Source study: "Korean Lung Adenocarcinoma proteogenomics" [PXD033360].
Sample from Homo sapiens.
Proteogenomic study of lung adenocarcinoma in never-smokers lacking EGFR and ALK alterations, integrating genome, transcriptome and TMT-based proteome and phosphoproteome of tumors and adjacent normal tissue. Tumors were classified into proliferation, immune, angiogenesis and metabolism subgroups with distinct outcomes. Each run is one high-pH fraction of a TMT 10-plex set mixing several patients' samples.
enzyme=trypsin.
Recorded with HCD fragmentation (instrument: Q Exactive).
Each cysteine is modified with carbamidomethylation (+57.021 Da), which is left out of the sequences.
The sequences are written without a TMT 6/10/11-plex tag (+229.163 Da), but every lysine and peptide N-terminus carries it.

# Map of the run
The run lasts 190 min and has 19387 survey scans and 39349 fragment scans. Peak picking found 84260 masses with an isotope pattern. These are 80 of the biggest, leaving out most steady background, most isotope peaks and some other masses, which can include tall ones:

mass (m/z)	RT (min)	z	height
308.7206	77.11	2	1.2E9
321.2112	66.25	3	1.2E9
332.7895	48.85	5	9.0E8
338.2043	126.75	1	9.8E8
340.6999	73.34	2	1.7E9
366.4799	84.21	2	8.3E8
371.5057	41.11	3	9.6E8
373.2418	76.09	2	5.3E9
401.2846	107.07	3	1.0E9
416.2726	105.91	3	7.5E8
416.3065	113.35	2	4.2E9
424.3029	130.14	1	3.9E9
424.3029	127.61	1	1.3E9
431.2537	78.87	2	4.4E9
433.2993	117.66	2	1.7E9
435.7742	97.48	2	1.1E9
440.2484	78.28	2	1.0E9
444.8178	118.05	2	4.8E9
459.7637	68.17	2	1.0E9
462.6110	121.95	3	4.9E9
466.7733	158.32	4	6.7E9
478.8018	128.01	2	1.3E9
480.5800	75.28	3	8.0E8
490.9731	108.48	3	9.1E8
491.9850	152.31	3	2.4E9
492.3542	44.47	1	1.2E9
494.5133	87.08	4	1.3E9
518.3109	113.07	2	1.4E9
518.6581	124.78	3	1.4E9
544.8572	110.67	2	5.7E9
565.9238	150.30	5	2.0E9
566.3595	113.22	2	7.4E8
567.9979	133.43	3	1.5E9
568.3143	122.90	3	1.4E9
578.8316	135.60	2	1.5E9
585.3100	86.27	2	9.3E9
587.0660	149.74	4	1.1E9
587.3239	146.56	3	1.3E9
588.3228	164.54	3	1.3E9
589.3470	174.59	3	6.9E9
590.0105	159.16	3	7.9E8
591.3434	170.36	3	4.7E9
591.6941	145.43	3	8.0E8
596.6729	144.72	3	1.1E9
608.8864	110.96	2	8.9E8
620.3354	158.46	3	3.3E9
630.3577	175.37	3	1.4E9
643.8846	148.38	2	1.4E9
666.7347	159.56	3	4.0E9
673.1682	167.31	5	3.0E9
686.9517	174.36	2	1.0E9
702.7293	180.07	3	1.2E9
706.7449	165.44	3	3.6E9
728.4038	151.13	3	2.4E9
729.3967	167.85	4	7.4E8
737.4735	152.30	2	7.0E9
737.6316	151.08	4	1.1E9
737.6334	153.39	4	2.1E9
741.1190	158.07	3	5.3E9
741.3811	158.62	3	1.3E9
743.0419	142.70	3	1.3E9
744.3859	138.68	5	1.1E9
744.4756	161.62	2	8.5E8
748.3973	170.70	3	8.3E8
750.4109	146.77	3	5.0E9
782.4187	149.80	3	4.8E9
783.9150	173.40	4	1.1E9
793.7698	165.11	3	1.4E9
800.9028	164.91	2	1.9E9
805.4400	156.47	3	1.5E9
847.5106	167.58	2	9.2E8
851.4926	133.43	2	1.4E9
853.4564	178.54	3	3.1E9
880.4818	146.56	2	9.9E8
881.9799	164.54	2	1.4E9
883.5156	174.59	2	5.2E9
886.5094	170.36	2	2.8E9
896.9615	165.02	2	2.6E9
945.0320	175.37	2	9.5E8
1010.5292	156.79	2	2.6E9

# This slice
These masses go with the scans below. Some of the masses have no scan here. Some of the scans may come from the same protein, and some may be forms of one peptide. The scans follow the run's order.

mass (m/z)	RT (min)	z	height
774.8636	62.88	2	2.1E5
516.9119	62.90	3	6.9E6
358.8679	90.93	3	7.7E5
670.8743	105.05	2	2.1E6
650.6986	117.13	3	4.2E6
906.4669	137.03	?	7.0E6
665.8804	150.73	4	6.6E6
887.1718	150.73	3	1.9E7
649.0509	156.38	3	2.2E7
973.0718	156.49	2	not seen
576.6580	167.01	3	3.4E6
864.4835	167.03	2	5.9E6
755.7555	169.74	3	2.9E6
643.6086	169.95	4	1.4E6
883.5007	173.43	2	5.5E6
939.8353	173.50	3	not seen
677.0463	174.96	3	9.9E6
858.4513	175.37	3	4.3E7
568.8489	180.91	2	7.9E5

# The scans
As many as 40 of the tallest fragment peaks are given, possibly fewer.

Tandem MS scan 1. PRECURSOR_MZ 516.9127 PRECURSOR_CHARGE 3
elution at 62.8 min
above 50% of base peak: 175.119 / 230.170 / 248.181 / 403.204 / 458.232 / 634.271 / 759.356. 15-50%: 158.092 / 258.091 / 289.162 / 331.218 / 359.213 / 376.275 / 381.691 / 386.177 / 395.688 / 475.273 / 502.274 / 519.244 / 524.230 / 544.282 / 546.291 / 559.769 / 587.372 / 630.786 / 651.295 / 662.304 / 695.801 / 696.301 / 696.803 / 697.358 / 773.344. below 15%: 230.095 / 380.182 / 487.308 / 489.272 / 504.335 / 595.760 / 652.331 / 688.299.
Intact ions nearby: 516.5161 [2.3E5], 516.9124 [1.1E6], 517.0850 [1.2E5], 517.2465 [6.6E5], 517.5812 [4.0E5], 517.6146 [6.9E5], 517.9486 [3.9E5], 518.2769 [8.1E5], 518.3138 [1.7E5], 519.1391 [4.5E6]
Suggested sequence: ECDRPCVNGGR, near certain, 99%
Peak assignments: 175.119 (y_1 +R); 289.162 (y_3 +GG); 403.204 (y_4 +N); 502.274 (y_5 +V); 662.304 (y_6 +C); 759.356 (y_7 +P); 380.182 (y_7 2+); 458.232 (y_8 2+ +R); 595.760 (y_10 2+ +CD); 359.213 (b_1 +E); 519.244 (b_2 +C); 634.271 (b_3 +D); 395.688 (b_4 2+ +R); 524.230 (b_6 2+ +PC); 630.786 (b_8 2+ +VN); 158.092 (y_1-NH3); 386.177 (y_4-NH3); 773.344 (b_4-NH3); 331.218 (a_1); 230.095 (internal PC-CO); 258.091 (internal PC); 230.170 (cleaved tag)

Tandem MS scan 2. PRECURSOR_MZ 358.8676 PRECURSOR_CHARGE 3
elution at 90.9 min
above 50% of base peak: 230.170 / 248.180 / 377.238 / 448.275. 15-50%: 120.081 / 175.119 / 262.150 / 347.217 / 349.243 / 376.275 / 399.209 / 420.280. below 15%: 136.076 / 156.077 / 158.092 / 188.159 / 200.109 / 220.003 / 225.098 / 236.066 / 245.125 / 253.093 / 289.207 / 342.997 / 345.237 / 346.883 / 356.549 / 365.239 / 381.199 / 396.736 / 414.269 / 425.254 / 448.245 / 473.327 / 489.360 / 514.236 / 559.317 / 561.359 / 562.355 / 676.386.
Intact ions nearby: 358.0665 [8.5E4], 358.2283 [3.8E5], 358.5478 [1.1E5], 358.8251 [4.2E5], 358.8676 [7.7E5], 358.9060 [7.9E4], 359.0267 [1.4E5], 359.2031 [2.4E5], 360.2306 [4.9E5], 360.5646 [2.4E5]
Suggested sequence: FALDHSR, near certain, 99%
Peak assignments: 175.119 (y_1 +R); 262.150 (y_2 +S); 399.209 (y_3 +H); 200.109 (y_3 2+); 514.236 (y_4 +D); 377.238 (b_1 +F); 448.275 (b_2 +A); 561.359 (b_3 +L); 676.386 (b_4 +D); 158.092 (y_1-NH3); 245.125 (y_2-NH3); 381.199 (y_3-H2O); 349.243 (a_1); 420.280 (a_2); 225.098 (internal HS); 253.093 (internal DH); 120.081 (imm. F); 230.170 (cleaved tag)

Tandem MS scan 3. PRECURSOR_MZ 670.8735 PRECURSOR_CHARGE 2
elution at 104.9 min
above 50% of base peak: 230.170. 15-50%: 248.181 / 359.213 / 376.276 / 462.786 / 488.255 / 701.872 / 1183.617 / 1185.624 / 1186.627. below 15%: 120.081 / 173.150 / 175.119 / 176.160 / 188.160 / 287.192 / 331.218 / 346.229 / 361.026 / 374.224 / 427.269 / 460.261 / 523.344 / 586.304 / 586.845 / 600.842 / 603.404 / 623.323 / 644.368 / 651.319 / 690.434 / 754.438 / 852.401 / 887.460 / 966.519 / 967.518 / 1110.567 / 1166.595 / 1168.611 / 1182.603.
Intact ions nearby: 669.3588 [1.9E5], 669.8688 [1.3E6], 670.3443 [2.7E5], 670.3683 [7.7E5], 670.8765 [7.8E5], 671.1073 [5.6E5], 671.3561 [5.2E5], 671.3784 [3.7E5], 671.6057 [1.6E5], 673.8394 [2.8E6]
Suggested sequence: EEYSNLK, near certain, 99%
Peak assignments: 376.276 (y_1 +K); 603.404 (y_3 +NL); 690.434 (y_4 +S); 359.213 (b_1 +E); 488.255 (b_2 +E); 651.319 (b_3 +Y); 852.401 (b_5 +SN); 331.218 (a_1); 460.261 (a_2); 623.323 (a_3); 230.170 (cleaved tag)

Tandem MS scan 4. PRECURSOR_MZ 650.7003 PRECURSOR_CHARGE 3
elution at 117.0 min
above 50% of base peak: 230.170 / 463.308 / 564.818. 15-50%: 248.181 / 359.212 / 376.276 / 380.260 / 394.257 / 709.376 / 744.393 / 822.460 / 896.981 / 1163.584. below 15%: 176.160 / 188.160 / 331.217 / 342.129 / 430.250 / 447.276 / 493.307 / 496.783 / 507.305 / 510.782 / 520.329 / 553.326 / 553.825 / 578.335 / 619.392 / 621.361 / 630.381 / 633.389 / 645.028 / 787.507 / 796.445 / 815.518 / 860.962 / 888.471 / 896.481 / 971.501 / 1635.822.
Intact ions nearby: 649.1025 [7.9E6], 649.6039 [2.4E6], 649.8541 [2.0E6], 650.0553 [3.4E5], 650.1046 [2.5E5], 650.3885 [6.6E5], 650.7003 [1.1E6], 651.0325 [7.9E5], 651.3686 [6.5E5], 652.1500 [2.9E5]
Suggested sequence: EAKPEDLMDSK, likely, 70%; or EAKPDELMDSK, long shot, 30%
The evidence is split between these peptides.
Peak assignments for the leading candidate: 376.276 (y_1 +K); 463.308 (y_2 +S); 578.335 (y_3 +D); 709.376 (y_4 +M); 822.460 (y_5 +L); 1163.584 (y_8 +PED); 796.445 (y_10 2+ +AK); 359.212 (b_1 +E); 430.250 (b_2 +A); 787.507 (b_3 +K); 394.257 (b_3 2+); 507.305 (b_5 2+ +PE); 564.818 (b_6 2+ +D); 621.361 (b_7 2+ +L); 744.393 (b_9 2+ +MD); 331.217 (a_1); 645.028 (prec-NH3 3+); 342.129 (internal PED); 230.170 (cleaved tag)

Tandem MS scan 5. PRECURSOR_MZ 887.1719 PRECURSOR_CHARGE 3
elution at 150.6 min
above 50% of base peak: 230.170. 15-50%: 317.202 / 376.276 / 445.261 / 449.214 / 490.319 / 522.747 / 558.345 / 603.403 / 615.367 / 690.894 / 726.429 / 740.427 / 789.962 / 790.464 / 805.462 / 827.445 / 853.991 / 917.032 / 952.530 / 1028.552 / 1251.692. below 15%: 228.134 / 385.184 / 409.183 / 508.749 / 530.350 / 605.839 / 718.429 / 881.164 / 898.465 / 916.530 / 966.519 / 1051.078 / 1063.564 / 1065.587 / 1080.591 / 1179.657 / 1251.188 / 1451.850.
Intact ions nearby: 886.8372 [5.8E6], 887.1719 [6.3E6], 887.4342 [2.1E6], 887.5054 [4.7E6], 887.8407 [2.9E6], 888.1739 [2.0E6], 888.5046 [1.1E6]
Suggested sequence: SQIGPDRVQIGVVQFSDINK via the M+1 peak, near certain, 99%
Peak assignments: 376.276 (y_1 +K); 490.319 (y_2 +N); 603.403 (y_3 +I); 718.429 (y_4 +D); 805.462 (y_5 +S); 952.530 (y_6 +F); 1080.591 (y_7 +Q); 1179.657 (y_8 +V); 916.530 (y_14 2+); 1051.078 (y_17 2+ +GPD); 317.202 (b_1 +S); 445.261 (b_2 +Q); 558.345 (b_3 +I); 615.367 (b_4 +G); 827.445 (b_6 +PD); 605.839 (b_9 2+ +RVQ); 690.894 (b_11 2+ +IG); 740.427 (b_12 2+ +V); 789.962 (b_13 2+ +V); 853.991 (b_14 2+ +Q); 1028.552 (b_17 2+ +FSD); 1063.564 (y_7-NH3); 966.519 (b_7-NH3); 1065.587 (b_8-NH3); 530.350 (a_3); 881.164 (prec-NH3 3+); 228.134 (internal VQ); 230.170 (cleaved tag); 790.464 (b_13 2+ iso1); 917.032 (y_14 2+ iso1)

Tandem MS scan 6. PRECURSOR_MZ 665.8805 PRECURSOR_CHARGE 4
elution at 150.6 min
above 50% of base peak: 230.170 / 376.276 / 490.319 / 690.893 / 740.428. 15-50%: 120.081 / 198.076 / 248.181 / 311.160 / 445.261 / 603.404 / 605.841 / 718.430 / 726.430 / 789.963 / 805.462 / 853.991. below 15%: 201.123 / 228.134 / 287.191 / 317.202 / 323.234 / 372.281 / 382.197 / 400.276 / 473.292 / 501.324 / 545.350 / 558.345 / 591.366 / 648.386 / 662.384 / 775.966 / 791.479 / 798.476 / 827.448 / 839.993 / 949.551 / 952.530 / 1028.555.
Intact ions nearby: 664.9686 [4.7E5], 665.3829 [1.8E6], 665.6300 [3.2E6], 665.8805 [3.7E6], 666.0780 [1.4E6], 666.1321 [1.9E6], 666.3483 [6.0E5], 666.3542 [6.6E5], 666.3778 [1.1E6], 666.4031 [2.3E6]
Suggested sequence: SQIGPDRVQIGVVQFSDINK via the M+2 peak, near certain, 99%
Peak assignments: 376.276 (y_1 +K); 490.319 (y_2 +N); 603.404 (y_3 +I); 718.430 (y_4 +D); 805.462 (y_5 +S); 952.530 (y_6 +F); 317.202 (b_1 +S); 445.261 (b_2 +Q); 558.345 (b_3 +I); 827.448 (b_6 +GPD); 605.841 (b_9 2+ +RVQ); 662.384 (b_10 2+ +I); 690.893 (b_11 2+ +G); 740.428 (b_12 2+ +V); 789.963 (b_13 2+ +V); 853.991 (b_14 2+ +Q); 1028.555 (b_17 2+ +FSD); 473.292 (y_2-NH3); 228.134 (internal VQ); 120.081 (imm. F); 230.170 (cleaved tag)

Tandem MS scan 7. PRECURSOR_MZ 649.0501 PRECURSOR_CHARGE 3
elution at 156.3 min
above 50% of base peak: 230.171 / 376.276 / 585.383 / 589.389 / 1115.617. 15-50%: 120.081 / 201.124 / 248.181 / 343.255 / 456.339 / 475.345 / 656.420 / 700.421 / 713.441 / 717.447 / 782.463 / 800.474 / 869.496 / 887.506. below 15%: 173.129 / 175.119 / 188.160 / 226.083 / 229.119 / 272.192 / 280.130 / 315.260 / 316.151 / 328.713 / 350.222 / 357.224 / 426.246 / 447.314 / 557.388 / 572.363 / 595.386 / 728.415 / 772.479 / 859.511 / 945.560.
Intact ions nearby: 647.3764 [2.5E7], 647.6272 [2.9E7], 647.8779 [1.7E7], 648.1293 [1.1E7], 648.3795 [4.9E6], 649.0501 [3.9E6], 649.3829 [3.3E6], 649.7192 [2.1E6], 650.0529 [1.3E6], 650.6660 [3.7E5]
Suggested sequence: LLEAGSSLDIQNVK, near certain, 99%
Peak assignments: 376.276 (y_1 +K); 475.345 (y_2 +V); 589.389 (y_3 +N); 717.447 (y_4 +Q); 945.560 (y_6 +DI); 343.255 (b_1 +L); 456.339 (b_2 +L); 585.383 (b_3 +E); 656.420 (b_4 +A); 713.441 (b_5 +G); 800.474 (b_6 +S); 887.506 (b_7 +S); 1115.617 (b_9 +LD); 572.363 (y_3-NH3); 700.421 (y_4-NH3); 782.463 (b_6-H2O); 869.496 (b_7-H2O); 315.260 (a_1); 557.388 (a_3); 772.479 (a_6); 859.511 (a_7); 173.129 (internal SL-CO); 201.124 (internal SL); 229.119 (internal LD); 316.151 (internal SLD); 230.171 (cleaved tag)

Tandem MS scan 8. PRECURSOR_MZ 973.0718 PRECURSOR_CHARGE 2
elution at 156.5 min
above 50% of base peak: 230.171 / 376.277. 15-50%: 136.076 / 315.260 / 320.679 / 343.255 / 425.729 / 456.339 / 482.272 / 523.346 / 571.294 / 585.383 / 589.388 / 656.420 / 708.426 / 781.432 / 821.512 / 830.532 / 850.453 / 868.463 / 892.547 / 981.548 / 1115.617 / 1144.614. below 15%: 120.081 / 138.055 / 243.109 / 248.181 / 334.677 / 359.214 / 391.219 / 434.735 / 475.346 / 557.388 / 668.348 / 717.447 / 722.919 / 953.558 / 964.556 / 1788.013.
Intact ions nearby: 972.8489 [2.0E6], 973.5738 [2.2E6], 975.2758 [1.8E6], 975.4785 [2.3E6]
The same neutral mass as scan 7, at another charge and at about the same time. Recurring here: that scan's b_2, b_3, b_4, b_9, y_1, y_2, y_3 and y_4.
Suggested sequence: LLEAGSSLDIQNVK, near certain, 99%
Peak assignments: 376.277 (y_1 +K); 475.346 (y_2 +V); 589.388 (y_3 +N); 717.447 (y_4 +Q); 830.532 (y_5 +I); 343.255 (b_1 +L); 456.339 (b_2 +L); 585.383 (b_3 +E); 656.420 (b_4 +A); 1115.617 (b_9); 315.260 (a_1); 557.388 (a_3); 964.556 (prec-NH3 2+); 230.171 (cleaved tag)

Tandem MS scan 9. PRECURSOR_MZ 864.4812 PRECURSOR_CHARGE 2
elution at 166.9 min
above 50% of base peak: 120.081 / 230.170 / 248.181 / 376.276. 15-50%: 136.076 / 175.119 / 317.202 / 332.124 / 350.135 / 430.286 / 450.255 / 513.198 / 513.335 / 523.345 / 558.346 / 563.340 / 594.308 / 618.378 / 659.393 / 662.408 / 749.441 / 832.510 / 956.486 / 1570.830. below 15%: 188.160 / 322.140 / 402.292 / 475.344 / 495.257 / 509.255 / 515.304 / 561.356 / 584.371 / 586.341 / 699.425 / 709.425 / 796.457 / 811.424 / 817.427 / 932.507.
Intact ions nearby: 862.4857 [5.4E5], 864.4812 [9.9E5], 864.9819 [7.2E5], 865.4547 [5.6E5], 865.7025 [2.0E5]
Suggested sequence: SLQTICSWFK, near certain, 99%
Peak assignments: 376.276 (y_1 +K); 523.345 (y_2 +F); 709.425 (y_3 +W); 796.457 (y_4 +S); 956.486 (y_5 +C); 317.202 (b_1 +S); 430.286 (b_2 +L); 558.346 (b_3 +Q); 659.393 (b_4 +T); 932.507 (b_6 +IC); 402.292 (a_2); 120.081 (imm. F); 230.170 (cleaved tag)

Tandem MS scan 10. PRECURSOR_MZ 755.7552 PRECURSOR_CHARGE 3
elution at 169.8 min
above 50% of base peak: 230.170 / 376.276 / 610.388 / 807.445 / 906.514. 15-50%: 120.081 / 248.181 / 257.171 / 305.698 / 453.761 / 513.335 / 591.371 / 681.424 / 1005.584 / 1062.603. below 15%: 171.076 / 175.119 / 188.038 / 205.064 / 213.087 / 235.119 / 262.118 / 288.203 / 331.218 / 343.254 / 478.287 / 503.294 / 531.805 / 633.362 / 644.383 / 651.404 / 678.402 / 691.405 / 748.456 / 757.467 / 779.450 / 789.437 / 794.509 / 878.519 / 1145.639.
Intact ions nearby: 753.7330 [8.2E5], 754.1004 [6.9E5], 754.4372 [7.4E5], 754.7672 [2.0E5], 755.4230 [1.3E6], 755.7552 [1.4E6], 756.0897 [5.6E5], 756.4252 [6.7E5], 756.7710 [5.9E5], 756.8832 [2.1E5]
Suggested sequence: TFLSEVVGM[Oxidation]FNIAPHK via the M+1 peak, near certain, 98%
Peak assignments: 376.276 (y_1 +K); 513.335 (y_2 +H); 257.171 (y_2 2+); 610.388 (y_3 +P); 305.698 (y_3 2+); 681.424 (y_4 +A); 794.509 (y_5 +I); 331.218 (b_1 +T); 478.287 (b_2 +F); 591.371 (b_3 +L); 678.402 (b_4 +S); 807.445 (b_5 +E); 906.514 (b_6 +V); 1005.584 (b_7 +V); 1062.603 (b_8 +G); 789.437 (b_5-H2O); 1145.639 (b_9-CH4SO); 779.450 (a_5); 878.519 (a_6); 205.064 (internal GM[Oxidation]); 235.119 (internal PH); 262.118 (internal FN); 120.081 (imm. F); 230.170 (cleaved tag)

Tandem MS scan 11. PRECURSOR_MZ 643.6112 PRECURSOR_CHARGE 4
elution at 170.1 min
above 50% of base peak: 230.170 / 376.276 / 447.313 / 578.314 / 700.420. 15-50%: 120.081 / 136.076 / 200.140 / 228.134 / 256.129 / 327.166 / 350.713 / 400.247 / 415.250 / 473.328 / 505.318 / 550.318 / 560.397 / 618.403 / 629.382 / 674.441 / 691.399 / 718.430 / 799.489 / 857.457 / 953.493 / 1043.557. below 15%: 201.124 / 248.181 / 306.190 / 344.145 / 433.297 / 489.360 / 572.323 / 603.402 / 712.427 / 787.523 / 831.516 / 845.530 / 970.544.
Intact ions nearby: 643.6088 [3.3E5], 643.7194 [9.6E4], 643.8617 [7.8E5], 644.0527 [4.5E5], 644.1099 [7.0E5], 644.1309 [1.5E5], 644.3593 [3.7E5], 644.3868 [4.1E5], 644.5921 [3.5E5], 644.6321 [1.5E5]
Suggested sequence: GQYLFDLLCHHLNLLEK, near certain, 99%
Peak assignments: 376.276 (y_1 +K); 505.318 (y_2 +E); 618.403 (y_3 +L); 845.530 (y_5 +NL); 415.250 (b_2 +GQ); 578.314 (b_3 +Y); 691.399 (b_4 +L); 953.493 (b_6 +FD); 550.318 (a_3); 120.081 (imm. F); 136.076 (imm. Y); 230.170 (cleaved tag)
Likely also present: VATQAVEDVLNIAK (3+), giving 447.313 (y_2); 560.397 (y_3); 629.382 (b_4); 674.441 (y_4); 700.420 (b_5); 787.523 (y_5); 799.489 (b_6); 1043.557 (b_8)

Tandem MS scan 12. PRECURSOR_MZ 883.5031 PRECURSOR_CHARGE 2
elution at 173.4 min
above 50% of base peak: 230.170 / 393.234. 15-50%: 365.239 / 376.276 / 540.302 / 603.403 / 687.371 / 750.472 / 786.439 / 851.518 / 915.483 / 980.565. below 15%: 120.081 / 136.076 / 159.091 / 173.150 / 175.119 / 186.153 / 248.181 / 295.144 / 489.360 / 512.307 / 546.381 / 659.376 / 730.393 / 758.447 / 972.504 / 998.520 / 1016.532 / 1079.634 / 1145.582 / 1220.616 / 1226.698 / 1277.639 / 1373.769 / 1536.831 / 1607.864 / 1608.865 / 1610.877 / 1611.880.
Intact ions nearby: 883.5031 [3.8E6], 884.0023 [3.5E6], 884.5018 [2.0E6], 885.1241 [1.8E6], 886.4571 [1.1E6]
Suggested sequence: YFFVETFGGLK, near certain, 99%
Peak assignments: 376.276 (y_1 +K); 489.360 (y_2 +L); 546.381 (y_3 +G); 603.403 (y_4 +G); 750.472 (y_5 +F); 851.518 (y_6 +T); 980.565 (y_7 +E); 1079.634 (y_8 +V); 1226.698 (y_9 +F); 1373.769 (y_10 +F); 393.234 (b_1 +Y); 540.302 (b_2 +F); 687.371 (b_3 +F); 786.439 (b_4 +V); 915.483 (b_5 +E); 1016.532 (b_6 +T); 1220.616 (b_8 +FG); 1277.639 (b_9 +G); 998.520 (b_6-H2O); 1145.582 (b_7-H2O); 365.239 (a_1); 512.307 (a_2); 659.376 (a_3); 758.447 (a_4); 295.144 (internal FF); 120.081 (imm. F); 136.076 (imm. Y); 230.170 (cleaved tag)

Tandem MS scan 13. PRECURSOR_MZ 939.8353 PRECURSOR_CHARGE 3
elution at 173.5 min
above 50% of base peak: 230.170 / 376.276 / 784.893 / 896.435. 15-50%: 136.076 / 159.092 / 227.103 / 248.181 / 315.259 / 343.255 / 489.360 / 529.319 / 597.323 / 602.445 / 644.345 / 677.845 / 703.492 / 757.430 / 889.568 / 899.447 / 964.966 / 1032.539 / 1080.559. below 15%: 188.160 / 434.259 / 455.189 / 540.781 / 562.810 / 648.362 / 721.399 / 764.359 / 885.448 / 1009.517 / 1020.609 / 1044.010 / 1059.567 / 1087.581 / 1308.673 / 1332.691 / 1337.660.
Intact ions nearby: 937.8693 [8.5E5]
Suggested sequence: LADDLYRYDVDTQMWTILK, near certain, 99%
Peak assignments: 376.276 (y_1 +K); 489.360 (y_2 +L); 602.445 (y_3 +I); 703.492 (y_4 +T); 889.568 (y_5 +W); 1020.609 (y_6 +M); 1087.581 (y_15 2+); 343.255 (b_1 +L); 529.319 (b_3 +AD); 644.345 (b_4 +D); 757.430 (b_5 +L); 677.845 (b_9 2+); 784.893 (b_11 2+ +VD); 899.447 (b_13 2+ +TQ); 964.966 (b_14 2+ +M); 1059.567 (b_7-NH3); 1337.660 (b_9-NH3); 315.259 (a_1); 136.076 (imm. Y); 159.092 (imm. W); 230.170 (cleaved tag)

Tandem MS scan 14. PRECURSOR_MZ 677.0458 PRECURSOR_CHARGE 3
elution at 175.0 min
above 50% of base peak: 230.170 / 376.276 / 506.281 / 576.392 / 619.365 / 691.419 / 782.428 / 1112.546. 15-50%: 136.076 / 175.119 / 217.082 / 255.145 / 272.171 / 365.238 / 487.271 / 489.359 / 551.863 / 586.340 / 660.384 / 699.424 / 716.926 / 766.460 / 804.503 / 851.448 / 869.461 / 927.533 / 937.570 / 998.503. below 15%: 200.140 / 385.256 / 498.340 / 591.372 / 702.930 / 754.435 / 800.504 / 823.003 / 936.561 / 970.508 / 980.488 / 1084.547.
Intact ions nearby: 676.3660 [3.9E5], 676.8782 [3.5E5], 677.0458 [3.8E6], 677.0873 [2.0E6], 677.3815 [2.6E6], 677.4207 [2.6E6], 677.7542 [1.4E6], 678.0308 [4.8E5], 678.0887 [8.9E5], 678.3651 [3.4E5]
Suggested sequence: FEIYSENILN[Deamidated]SLK, near certain, 99%
Peak assignments: 376.276 (y_1 +K); 489.359 (y_2 +L); 576.392 (y_3 +S); 691.419 (y_4 +N[Deamidated]); 804.503 (y_5 +L); 506.281 (b_2 +FE); 619.365 (b_3 +I); 782.428 (b_4 +Y); 869.461 (b_5 +S); 998.503 (b_6 +E); 1112.546 (b_7 +N); 851.448 (b_5-H2O); 980.488 (b_6-H2O); 591.372 (a_3); 754.435 (a_4); 970.508 (a_6); 1084.547 (a_7); 217.082 (internal SE); 136.076 (imm. Y); 230.170 (cleaved tag)

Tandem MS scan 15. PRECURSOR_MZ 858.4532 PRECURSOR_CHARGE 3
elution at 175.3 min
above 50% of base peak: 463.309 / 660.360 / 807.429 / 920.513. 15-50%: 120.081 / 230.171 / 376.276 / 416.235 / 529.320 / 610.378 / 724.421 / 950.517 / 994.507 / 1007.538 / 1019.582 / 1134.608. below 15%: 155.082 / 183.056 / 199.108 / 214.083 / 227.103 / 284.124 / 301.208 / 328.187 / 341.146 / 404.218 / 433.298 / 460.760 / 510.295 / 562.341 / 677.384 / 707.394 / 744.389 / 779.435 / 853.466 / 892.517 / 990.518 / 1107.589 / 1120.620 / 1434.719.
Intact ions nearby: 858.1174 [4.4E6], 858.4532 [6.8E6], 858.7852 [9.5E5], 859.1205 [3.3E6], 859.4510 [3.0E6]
Suggested sequence: ADIMFLVDSSGSIGPENFSK via the M+1 peak, near certain, 99%
Peak assignments: 376.276 (y_1 +K); 463.309 (y_2 +S); 610.378 (y_3 +F); 724.421 (y_4 +N); 853.466 (y_5 +E); 950.517 (y_6 +P); 1007.538 (y_7 +G); 1120.620 (y_8 +I); 301.208 (b_1 +A); 416.235 (b_2 +D); 529.320 (b_3 +I); 660.360 (b_4 +M); 807.429 (b_5 +F); 920.513 (b_6 +L); 1019.582 (b_7 +V); 1134.608 (b_8 +D); 707.394 (y_4-NH3); 990.518 (y_7-NH3); 1434.719 (b_12-H2O); 779.435 (a_5); 892.517 (a_6); 155.082 (internal GP); 199.108 (internal PE-CO); 227.103 (internal PE); 284.124 (internal GPE); 328.187 (internal LVD); 341.146 (internal PEN); 120.081 (imm. F); 230.171 (cleaved tag)

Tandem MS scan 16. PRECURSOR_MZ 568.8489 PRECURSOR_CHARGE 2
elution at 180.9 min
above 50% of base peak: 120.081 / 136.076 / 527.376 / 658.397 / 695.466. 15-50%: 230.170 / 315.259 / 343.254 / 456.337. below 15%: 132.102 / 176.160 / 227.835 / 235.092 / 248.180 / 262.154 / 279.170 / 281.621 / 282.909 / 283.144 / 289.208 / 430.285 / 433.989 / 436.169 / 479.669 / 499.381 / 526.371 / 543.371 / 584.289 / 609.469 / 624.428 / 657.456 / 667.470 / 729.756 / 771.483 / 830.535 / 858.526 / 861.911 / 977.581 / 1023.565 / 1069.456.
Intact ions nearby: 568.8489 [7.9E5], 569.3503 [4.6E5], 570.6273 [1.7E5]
Suggested sequence: ILAPAYFI, very likely, 90%; or LLAPAYFL, long shot, 5%
Mass alone cannot separate the I and L versions.
Peak assignments for the leading candidate: 132.102 (y_1 +I); 279.170 (y_2 +F); 343.254 (b_1 +I); 456.337 (b_2 +L); 527.376 (b_3 +A); 624.428 (b_4 +P); 695.466 (b_5 +A); 858.526 (b_6 +Y); 315.259 (a_1); 499.381 (a_3); 667.470 (a_5); 830.535 (a_6); 120.081 (imm. F); 136.076 (imm. Y); 230.170 (cleaved tag)

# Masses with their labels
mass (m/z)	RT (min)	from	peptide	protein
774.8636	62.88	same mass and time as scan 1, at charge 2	ECDRPCVNGGR	ATRN
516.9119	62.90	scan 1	ECDRPCVNGGR	ATRN
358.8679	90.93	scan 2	FALDHSR	COL6A6 (or a close relative)
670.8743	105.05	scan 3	EEYSNLK	ATRN
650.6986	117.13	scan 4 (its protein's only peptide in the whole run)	EAKPEDLMDSK (uncertain)	VAPB, if the peptide is right (rests on one peptide)
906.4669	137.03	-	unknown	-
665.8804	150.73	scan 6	SQIGPDRVQIGVVQFSDINK via the M+2 peak	COL6A6
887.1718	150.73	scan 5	SQIGPDRVQIGVVQFSDINK via the M+1 peak	COL6A6
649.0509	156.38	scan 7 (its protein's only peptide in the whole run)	LLEAGSSLDIQNVK	ZDHHC13 (rests on one peptide)
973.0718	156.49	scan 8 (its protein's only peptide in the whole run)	LLEAGSSLDIQNVK	ZDHHC13 (rests on one peptide)
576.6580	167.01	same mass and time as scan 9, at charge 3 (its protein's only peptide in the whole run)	SLQTICSWFK	UFSP2 (rests on one peptide)
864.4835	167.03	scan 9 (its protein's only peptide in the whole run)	SLQTICSWFK	UFSP2 (rests on one peptide)
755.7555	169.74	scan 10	TFLSEVVGM[Oxidation]FNIAPHK via the M+1 peak	COL6A6
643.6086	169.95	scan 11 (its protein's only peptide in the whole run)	GQYLFDLLCHHLNLLEK	FRMD5 (rests on one peptide)
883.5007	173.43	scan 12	YFFVETFGGLK	COL6A6
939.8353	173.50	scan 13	LADDLYRYDVDTQMWTILK	ATRN
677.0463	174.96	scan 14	FEIYSENILN[Deamidated]SLK	COL6A6
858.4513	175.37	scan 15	ADIMFLVDSSGSIGPENFSK via the M+1 peak	COL6A6
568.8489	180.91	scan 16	ILAPAYFI	ASAH1 (or a close relative)

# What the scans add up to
- Scans 1, 3 and 13: 3 peptides of Attractin (ATRN, O75882). These scans cover residues 100-110, 332-338 and 530-548 of its 1429 residues.
- Scans 2, 5, 6, 10, 12, 14 and 15: 6 peptides of Collagen alpha-6(VI) chain (COL6A6, A6NMZ7). These scans cover residues 457-472, 621-640, 652-671, 966-976, 1254-1266 and 1760-1766 of its 2263 residues. 1 of the peptides could also come from a close relative.